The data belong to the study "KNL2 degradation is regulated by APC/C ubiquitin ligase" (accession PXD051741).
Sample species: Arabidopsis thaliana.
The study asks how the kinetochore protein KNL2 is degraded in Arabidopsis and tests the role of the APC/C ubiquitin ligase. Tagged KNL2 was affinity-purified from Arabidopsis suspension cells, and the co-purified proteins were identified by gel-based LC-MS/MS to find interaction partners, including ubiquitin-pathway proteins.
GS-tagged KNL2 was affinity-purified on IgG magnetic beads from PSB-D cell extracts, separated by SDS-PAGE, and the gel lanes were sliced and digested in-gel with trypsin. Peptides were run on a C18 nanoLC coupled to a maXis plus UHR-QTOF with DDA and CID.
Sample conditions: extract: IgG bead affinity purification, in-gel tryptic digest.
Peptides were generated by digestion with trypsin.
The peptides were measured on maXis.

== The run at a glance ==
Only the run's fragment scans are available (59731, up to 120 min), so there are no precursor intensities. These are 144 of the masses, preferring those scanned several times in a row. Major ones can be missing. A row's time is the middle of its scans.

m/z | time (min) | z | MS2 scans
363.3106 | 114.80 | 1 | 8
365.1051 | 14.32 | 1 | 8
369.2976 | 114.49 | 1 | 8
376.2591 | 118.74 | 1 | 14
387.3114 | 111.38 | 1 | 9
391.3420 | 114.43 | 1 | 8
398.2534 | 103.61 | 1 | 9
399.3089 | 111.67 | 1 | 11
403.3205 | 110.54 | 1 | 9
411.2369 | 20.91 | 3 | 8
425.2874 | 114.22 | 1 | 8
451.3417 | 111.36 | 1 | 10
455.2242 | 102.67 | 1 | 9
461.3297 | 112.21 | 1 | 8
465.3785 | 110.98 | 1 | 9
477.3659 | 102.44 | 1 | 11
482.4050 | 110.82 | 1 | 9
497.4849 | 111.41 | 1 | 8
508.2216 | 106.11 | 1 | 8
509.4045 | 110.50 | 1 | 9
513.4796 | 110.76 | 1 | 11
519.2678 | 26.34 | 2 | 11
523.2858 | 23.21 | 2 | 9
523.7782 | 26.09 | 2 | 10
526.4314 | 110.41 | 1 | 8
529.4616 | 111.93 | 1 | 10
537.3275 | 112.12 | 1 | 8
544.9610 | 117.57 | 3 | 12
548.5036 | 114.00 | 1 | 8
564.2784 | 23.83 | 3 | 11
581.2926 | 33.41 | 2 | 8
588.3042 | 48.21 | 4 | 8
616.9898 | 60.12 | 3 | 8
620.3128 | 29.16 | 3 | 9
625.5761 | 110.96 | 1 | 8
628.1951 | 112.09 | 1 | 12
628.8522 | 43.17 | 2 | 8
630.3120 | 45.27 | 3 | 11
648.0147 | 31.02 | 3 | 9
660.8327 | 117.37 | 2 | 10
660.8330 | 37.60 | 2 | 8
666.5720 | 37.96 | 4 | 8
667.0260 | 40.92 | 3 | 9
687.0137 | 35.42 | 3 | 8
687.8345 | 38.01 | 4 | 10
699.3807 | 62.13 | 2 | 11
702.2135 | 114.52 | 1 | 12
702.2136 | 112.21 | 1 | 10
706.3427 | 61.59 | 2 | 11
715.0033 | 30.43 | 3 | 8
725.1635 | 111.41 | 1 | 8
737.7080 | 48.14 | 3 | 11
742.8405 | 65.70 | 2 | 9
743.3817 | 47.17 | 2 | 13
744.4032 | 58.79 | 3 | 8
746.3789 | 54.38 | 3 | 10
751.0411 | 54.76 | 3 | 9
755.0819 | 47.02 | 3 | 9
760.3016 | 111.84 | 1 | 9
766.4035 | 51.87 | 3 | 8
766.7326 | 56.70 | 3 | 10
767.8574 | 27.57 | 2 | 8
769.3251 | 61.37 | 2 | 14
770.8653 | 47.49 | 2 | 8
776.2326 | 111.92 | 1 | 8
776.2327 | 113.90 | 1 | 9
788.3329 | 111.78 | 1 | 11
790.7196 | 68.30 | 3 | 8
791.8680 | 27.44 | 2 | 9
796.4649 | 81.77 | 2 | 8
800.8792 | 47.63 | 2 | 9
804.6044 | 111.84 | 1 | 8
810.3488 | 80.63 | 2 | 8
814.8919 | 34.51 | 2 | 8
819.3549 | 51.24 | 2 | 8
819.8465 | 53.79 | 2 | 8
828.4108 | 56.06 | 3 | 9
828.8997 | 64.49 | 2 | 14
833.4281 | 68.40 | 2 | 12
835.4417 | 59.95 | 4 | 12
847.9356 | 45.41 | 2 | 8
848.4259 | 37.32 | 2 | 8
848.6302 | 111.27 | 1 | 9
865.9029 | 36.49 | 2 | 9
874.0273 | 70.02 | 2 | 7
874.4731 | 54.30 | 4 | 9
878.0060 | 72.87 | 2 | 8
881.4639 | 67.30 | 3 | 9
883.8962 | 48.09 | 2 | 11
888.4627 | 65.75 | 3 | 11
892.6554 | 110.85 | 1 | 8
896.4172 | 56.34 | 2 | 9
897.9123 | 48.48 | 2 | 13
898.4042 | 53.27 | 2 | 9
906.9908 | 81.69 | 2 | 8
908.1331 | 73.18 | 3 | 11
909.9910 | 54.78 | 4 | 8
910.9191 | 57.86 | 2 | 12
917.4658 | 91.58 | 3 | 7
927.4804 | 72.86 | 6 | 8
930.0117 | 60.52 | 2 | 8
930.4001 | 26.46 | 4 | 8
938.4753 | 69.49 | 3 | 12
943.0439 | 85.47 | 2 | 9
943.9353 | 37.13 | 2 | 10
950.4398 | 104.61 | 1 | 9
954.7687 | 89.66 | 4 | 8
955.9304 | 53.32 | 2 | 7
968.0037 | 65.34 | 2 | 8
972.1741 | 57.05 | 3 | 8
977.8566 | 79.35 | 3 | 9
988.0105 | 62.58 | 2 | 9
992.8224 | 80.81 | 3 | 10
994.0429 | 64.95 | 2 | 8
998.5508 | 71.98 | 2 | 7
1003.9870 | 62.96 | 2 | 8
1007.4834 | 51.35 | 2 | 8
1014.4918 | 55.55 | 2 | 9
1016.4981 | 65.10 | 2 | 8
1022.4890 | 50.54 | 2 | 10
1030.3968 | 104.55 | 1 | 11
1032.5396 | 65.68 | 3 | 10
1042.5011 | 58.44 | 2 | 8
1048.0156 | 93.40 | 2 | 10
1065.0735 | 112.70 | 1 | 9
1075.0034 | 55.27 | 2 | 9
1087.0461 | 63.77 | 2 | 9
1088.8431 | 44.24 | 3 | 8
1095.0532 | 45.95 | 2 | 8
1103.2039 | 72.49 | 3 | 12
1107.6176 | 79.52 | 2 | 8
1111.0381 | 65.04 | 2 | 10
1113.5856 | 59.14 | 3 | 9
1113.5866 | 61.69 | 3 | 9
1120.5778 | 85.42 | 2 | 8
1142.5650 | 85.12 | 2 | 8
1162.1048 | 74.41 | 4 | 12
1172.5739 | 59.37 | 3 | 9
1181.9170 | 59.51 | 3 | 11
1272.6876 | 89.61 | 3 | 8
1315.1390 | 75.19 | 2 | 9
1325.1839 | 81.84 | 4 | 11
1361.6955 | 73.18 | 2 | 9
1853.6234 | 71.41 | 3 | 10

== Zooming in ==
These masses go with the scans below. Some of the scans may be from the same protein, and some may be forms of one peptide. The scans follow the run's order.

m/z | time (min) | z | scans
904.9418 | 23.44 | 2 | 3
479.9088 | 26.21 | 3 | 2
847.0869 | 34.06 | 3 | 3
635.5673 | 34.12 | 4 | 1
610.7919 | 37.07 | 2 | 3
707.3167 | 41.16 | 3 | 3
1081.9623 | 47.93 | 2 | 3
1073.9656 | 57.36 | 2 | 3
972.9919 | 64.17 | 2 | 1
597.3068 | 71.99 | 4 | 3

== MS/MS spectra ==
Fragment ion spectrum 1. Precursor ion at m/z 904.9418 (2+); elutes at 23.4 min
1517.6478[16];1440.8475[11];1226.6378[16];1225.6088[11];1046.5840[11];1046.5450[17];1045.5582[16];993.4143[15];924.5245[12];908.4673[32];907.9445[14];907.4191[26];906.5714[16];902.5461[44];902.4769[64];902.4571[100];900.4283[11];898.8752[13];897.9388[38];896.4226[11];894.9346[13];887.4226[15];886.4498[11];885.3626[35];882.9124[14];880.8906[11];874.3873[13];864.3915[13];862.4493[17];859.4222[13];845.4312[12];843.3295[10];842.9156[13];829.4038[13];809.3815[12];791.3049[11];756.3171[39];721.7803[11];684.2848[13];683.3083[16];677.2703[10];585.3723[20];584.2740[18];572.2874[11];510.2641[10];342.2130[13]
Possible peptides:
1. KENPDGDEPQNPTLVR: 0.90
Protein: AMP deaminase (AMPD, O80452)
Peak identities:
m/z 584.27: b5
m/z 585.37: y5
m/z 756.32: b7
m/z 809.38: b15-NH3^2+
m/z 885.36: b8
m/z 896.42: precursor-NH3^2+
m/z 924.52: y8
m/z 1225.61: y11

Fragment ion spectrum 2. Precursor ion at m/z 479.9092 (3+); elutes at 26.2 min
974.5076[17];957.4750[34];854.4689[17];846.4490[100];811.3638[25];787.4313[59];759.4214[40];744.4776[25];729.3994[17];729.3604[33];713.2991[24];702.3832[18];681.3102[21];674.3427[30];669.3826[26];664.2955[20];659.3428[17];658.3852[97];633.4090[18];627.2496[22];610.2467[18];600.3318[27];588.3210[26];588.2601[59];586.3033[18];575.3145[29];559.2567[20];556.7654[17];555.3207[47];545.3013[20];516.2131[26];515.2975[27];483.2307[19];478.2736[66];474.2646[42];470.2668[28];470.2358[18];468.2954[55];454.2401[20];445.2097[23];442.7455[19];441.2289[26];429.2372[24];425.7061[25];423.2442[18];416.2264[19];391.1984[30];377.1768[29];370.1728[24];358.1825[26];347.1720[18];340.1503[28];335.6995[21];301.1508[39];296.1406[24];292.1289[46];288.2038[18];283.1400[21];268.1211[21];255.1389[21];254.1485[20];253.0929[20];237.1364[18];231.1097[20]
Possible peptides:
1. NSVYQSGFSHALK: 0.99
Protein: AMP deaminase (AMPD, O80452)
Peak identities:
m/z 283.14: b3-H2O
m/z 292.13: internal-SGF
m/z 301.15: b3
m/z 391.20: internal-VYQ
m/z 468.30: y4
m/z 555.32: y5
m/z 702.38: y6
m/z 759.42: y7
m/z 846.45: y8
m/z 957.48: y9-NH3
m/z 974.51: y9

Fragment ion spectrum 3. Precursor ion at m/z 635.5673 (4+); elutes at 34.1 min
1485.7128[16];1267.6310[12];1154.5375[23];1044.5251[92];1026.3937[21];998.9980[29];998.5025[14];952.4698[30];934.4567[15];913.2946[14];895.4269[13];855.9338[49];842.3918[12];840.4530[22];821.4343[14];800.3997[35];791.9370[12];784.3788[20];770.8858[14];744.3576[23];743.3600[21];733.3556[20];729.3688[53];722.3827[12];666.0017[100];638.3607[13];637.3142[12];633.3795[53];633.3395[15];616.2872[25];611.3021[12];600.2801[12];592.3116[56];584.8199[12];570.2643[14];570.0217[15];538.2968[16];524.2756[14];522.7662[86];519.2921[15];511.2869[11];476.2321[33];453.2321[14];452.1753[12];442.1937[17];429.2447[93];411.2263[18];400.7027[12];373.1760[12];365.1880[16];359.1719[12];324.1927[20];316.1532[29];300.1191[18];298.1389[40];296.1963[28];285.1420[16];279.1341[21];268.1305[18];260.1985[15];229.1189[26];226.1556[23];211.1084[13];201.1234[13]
Possible peptides:
1. EVISDPSTPKPNTEPFAHYPQGK: 0.90
Protein: AMP deaminase (AMPD, O80452)
Peak identities:
m/z 201.12: a2
m/z 211.11: b2-H2O
m/z 226.16: internal-PK
m/z 229.12: b2
m/z 298.14: internal-ISD-H2O
m/z 300.12: internal-SDP
m/z 316.15: internal-ISD
m/z 324.19: b3-H2O
m/z 365.19: y6^2+
m/z 400.70: y7^2+
m/z 411.23: b4-H2O
m/z 429.24: y4
m/z 442.19: internal-PNTE
m/z 511.29: internal-PSTPK
m/z 522.77: y9^2+
m/z 538.30: internal-PKPNT
m/z 592.31: y5
m/z 616.29: internal-PFAHY
m/z 666.00: y18^3+
m/z 729.37: y6
m/z 733.36: y20^3+
m/z 743.36: y13^2+
m/z 800.40: y7
m/z 855.93: y15^2+
m/z 998.50: y18^2+
m/z 999.00: y18^2+ M+1
m/z 1044.53: y9
m/z 1485.71: y13

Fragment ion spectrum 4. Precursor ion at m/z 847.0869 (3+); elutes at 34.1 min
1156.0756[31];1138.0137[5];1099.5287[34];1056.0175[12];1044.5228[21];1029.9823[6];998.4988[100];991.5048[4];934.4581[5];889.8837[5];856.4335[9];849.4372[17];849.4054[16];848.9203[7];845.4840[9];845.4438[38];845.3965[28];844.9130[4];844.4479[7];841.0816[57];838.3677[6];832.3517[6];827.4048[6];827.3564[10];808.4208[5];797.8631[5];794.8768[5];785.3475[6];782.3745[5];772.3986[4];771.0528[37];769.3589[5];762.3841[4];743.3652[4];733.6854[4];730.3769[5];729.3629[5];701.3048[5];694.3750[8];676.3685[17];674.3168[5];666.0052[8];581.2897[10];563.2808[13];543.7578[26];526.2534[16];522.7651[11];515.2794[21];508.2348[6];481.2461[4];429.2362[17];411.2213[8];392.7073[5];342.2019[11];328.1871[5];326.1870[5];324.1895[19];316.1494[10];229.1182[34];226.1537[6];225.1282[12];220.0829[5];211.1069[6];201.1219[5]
The same neutral mass as scan 3, in a different charge state and at about the same time. Recurring here: scan 3's b2, y6, y9, y9^2+, y13^2+ and y18^2+.
Possible peptides:
1. EVISDPSTPKPNTEPFAHYPQGK: 0.90
Protein: AMP deaminase (AMPD, O80452)
Peak identities:
m/z 201.12: a2
m/z 211.11: b2-H2O
m/z 226.15: internal-PK
m/z 229.12: b2
m/z 316.15: internal-ISD
m/z 324.19: b3-H2O
m/z 342.20: b3
m/z 411.22: b4-H2O
m/z 429.24: b4
m/z 522.77: y9^2+
m/z 526.25: b5-H2O
m/z 729.36: y6
m/z 743.37: y13^2+
m/z 771.05: y21^3+
m/z 841.08: precursor-H2O^3+
m/z 998.50: y18^2+
m/z 1044.52: y9
m/z 1056.02: b19^2+
m/z 1099.53: y20^2+
m/z 1156.08: y21^2+

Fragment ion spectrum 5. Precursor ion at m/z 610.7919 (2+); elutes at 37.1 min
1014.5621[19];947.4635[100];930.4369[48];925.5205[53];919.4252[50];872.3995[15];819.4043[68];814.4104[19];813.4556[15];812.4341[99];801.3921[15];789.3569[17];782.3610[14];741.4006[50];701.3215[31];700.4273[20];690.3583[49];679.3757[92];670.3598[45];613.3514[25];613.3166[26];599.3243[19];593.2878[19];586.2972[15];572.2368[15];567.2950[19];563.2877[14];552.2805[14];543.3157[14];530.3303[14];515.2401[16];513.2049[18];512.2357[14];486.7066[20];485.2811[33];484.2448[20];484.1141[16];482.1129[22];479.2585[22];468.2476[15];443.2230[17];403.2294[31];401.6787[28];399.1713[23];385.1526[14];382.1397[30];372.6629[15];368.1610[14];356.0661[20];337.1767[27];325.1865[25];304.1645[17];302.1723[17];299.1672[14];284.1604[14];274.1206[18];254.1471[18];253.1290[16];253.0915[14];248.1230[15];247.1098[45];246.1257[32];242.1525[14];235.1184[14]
Possible peptides:
1. C[Carbamidomethyl]LQEC[Carbamidomethyl]LELR: 0.98
Protein: AMP deaminase (AMPD, O80452)
Peak identities:
m/z 246.13: a2
m/z 274.12: b2
m/z 385.15: b3-NH3
m/z 530.33: y4
m/z 690.36: y5
m/z 801.39: y6-H2O
m/z 819.40: y6
m/z 930.44: y7-NH3
m/z 947.46: y7

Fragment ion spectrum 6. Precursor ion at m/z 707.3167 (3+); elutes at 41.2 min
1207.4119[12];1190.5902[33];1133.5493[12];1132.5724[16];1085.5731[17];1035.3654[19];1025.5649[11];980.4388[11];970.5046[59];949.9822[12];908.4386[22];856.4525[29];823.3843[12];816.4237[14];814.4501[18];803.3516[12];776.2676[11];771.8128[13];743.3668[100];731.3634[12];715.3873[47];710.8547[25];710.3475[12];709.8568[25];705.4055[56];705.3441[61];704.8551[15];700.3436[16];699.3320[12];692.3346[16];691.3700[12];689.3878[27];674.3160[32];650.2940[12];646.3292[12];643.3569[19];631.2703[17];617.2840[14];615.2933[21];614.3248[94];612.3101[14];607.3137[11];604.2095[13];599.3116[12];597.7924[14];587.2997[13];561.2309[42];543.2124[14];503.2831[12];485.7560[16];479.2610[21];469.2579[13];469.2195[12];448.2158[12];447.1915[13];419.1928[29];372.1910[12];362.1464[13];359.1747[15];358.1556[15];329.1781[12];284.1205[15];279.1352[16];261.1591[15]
Possible peptides:
1. SDHC[Carbamidomethyl]FEMQDGVVHVFANK: 0.90
Protein: AMP deaminase (AMPD, O80452)
Peak identities:
m/z 261.16: y2
m/z 479.26: y4
m/z 604.21: b10^2+
m/z 607.31: y11^2+
m/z 715.39: y6
m/z 771.81: b13^2+
m/z 776.27: b6
m/z 814.45: y7
m/z 1035.37: b8
m/z 1085.57: y10
m/z 1207.41: b10

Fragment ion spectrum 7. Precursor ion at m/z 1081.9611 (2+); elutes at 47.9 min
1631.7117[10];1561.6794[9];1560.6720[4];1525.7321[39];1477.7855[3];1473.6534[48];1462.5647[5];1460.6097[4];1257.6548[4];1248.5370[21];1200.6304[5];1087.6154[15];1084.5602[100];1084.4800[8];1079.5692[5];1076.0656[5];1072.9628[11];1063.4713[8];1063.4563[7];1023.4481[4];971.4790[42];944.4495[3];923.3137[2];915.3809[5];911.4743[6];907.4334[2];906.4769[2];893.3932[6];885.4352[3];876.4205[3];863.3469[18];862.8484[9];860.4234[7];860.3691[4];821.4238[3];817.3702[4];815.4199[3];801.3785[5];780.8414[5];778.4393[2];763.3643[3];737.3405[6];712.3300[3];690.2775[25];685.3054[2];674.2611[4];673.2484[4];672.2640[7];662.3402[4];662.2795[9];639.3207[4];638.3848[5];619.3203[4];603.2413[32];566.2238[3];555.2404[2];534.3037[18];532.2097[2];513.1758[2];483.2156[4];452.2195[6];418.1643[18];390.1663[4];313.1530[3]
Possible peptides:
1. [Acetyl]-VM[Oxidation]GGEASM[Oxidation]ELDQC[Carbamidomethyl]FQKMK: 0.85
2. something else: 0.15
Protein: F-box protein SKP2A (SKP2A, Q9LPL4)
Peak identities:
m/z 390.17: internal-M[Oxidation]EL
m/z 532.21: b5
m/z 534.30: y4
m/z 603.24: b6
m/z 662.28: a7
m/z 672.26: b7-H2O
m/z 690.28: b7
m/z 737.34: y11^2+
m/z 780.84: y12^2+
m/z 1072.96: precursor-H2O^2+
m/z 1084.48: y8
m/z 1473.65: y11
m/z 1560.67: y12
m/z 1631.71: y13

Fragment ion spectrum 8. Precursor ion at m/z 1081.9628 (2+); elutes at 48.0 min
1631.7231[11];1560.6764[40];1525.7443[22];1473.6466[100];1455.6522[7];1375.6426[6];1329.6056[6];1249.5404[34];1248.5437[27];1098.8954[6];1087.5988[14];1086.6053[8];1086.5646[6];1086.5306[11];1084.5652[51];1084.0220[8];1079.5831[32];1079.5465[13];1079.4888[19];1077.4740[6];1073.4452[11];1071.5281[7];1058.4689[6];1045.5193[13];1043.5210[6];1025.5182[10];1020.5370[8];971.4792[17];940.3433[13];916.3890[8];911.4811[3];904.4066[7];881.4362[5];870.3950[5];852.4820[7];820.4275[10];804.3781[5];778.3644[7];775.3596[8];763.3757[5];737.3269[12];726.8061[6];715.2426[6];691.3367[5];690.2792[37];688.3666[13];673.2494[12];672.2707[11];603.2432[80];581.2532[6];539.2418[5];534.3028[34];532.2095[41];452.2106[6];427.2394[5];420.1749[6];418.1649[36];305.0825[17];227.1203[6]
Possible peptides:
1. [Acetyl]-VM[Oxidation]GGEASMELDQC[Carbamidomethyl]FQKM[Oxidation]K: 0.40
2. [Acetyl]-VM[Oxidation]GGEASM[Oxidation]ELDQC[Carbamidomethyl]FQKMK: 0.20
3. something else: 0.40
Protein: F-box protein SKP2A (SKP2A, Q9LPL4), if the peptide is right
Peak identities for the first candidate:
m/z 532.21: b5
m/z 539.24: b6-CH4SO
m/z 603.24: b6
m/z 672.27: b7-H2O
m/z 690.28: b7
m/z 737.33: y11^2+
m/z 1073.45: precursor-NH3^2+
m/z 1455.65: y11-H2O
m/z 1473.65: y11
m/z 1560.68: y12
m/z 1631.72: y13

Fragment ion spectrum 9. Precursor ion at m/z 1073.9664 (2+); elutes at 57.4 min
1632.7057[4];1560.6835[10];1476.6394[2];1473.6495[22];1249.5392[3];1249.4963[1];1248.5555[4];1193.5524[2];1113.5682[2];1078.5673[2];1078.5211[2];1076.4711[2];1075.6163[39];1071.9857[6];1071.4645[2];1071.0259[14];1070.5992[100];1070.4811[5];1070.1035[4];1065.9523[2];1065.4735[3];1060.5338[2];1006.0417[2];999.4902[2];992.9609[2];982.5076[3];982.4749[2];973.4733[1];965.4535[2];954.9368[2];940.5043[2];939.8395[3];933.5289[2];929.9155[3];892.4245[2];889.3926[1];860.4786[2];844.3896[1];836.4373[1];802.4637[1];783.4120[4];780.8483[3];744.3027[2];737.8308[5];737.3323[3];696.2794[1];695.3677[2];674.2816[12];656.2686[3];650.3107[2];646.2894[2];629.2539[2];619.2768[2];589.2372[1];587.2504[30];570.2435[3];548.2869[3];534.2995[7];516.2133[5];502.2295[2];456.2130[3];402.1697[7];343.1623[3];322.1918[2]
Possible peptides:
1. [Acetyl]-VMGGEASM[Oxidation]ELDQC[Carbamidomethyl]FQKMK: 0.35
2. [Acetyl]-VMGGEASMELDQC[Carbamidomethyl]FQKM[Oxidation]K: 0.25
3. something else: 0.40
Protein: F-box protein SKP2A (SKP2A, Q9LPL4), if the peptide is right
Peak identities for the first candidate:
m/z 516.21: b5
m/z 587.25: b6
m/z 646.29: a7
m/z 656.27: b7-H2O
m/z 674.28: b7
m/z 737.33: y11^2+
m/z 780.85: y12^2+
m/z 1473.65: y11
m/z 1560.68: y12

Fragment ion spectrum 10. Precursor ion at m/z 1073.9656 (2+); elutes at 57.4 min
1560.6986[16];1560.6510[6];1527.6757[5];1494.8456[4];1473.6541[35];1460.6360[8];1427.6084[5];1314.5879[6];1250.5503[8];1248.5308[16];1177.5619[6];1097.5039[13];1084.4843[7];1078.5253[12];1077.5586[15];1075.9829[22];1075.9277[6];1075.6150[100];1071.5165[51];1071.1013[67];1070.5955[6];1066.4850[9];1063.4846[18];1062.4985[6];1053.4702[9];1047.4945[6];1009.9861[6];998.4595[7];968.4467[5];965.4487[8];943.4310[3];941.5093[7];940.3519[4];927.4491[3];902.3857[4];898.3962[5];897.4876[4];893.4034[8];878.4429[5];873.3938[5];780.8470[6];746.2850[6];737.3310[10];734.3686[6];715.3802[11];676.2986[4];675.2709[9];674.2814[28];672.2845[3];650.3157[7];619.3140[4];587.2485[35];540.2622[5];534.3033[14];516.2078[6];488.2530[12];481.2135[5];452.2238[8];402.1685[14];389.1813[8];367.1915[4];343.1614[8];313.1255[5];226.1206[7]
Compared with scan 7, this peptide measures about 15.99 Da lighter. Recurring here: scan 7's y4, y8, y11, y11^2+, y12 and y12^2+. Shifted by that mass: that scan's b5 to 516.21, b6 to 587.25, b7 to 674.28.
Possible peptides:
1. [Acetyl]-VMGGEASM[Oxidation]ELDQC[Carbamidomethyl]FQKMK: 0.85
2. something else: 0.15
Protein: F-box protein SKP2A (SKP2A, Q9LPL4)
Peak identities:
m/z 516.21: b5
m/z 534.30: y4
m/z 587.25: b6
m/z 674.28: b7
m/z 737.33: y11^2+
m/z 780.85: y12^2+
m/z 1066.49: y8-H2O
m/z 1084.48: y8
m/z 1473.65: y11
m/z 1560.70: y12

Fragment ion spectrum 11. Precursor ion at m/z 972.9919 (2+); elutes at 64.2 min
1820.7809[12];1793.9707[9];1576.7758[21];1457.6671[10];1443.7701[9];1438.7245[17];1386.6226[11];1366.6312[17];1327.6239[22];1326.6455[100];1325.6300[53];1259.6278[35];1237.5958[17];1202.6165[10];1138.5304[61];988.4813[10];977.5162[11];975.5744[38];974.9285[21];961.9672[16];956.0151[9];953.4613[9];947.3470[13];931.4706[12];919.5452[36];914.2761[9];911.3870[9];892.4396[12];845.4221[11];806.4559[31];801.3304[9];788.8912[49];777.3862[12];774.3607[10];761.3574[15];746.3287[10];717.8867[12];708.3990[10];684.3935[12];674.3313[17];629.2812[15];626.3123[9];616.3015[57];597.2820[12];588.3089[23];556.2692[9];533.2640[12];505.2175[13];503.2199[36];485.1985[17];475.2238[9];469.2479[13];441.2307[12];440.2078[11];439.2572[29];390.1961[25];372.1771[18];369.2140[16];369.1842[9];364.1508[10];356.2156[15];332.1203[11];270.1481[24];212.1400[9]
Possible peptides:
1. [Acetyl]-LNVPLEVPTSDEVEAYK: 0.35
2. something else: 0.65
Protein: AMP deaminase (AMPD, O80452), if the peptide is right
Peak identities:
m/z 270.15: b2
m/z 369.21: b3
m/z 708.40: b6
m/z 788.89: y14^2+
m/z 1138.53: y10
m/z 1237.60: y11
m/z 1366.63: y12
m/z 1576.78: y14

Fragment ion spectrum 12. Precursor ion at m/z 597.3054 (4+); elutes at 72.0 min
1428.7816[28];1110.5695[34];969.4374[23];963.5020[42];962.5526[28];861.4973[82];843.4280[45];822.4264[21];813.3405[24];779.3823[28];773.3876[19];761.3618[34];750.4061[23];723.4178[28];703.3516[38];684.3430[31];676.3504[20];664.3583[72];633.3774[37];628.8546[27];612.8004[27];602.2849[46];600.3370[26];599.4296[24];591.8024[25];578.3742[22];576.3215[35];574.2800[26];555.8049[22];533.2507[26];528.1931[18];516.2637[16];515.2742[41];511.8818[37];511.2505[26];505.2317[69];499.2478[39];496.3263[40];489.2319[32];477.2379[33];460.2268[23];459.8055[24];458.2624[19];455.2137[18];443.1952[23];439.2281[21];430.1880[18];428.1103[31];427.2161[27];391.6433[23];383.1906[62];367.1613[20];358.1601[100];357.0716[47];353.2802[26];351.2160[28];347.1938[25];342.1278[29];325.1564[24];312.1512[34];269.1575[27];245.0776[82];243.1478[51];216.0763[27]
Possible peptides:
1. EDLFPVADATAFFTDLHHVLK: 0.99
Protein: AMP deaminase (AMPD, O80452)
Peak identities:
m/z 245.08: b2
m/z 358.16: b3
m/z 383.19: internal-PVAD
m/z 477.24: a4
m/z 496.33: y4
m/z 505.23: b4
m/z 602.28: b5
m/z 628.85: y10^2+
m/z 633.38: y5
m/z 664.36: y11^2+
m/z 750.41: y13^2+
m/z 843.43: y15^2+
m/z 861.50: y7
m/z 962.55: y8
m/z 1428.78: y12

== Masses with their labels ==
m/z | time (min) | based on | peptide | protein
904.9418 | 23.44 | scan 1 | KENPDGDEPQNPTLVR | AMPD
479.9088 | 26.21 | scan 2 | NSVYQSGFSHALK | AMPD
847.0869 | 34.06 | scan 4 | EVISDPSTPKPNTEPFAHYPQGK | AMPD
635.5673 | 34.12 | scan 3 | EVISDPSTPKPNTEPFAHYPQGK | AMPD
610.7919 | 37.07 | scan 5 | C[Carbamidomethyl]LQEC[Carbamidomethyl]LELR | AMPD
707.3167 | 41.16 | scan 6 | SDHC[Carbamidomethyl]FEMQDGVVHVFANK | AMPD
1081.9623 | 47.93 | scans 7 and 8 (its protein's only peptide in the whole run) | [Acetyl]-VM[Oxidation]GGEASM[Oxidation]ELDQC[Carbamidomethyl]FQKMK | SKP2A (rests on one peptide)
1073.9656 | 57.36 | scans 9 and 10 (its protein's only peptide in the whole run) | [Acetyl]-VMGGEASM[Oxidation]ELDQC[Carbamidomethyl]FQKMK | SKP2A (rests on one peptide)
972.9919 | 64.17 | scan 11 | [Acetyl]-LNVPLEVPTSDEVEAYK (only a guess) | AMPD, if the peptide is right
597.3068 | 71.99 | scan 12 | EDLFPVADATAFFTDLHHVLK | AMPD

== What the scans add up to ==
- Scans 1, 2, 3, 4, 5, 6 and 12: 6 peptides of AMP deaminase (AMPD, O80452). These scans cover residues 42-57, 250-258, 273-313, 317-337 and 772-784 of its 839 residues. Scan 11 may belong here too.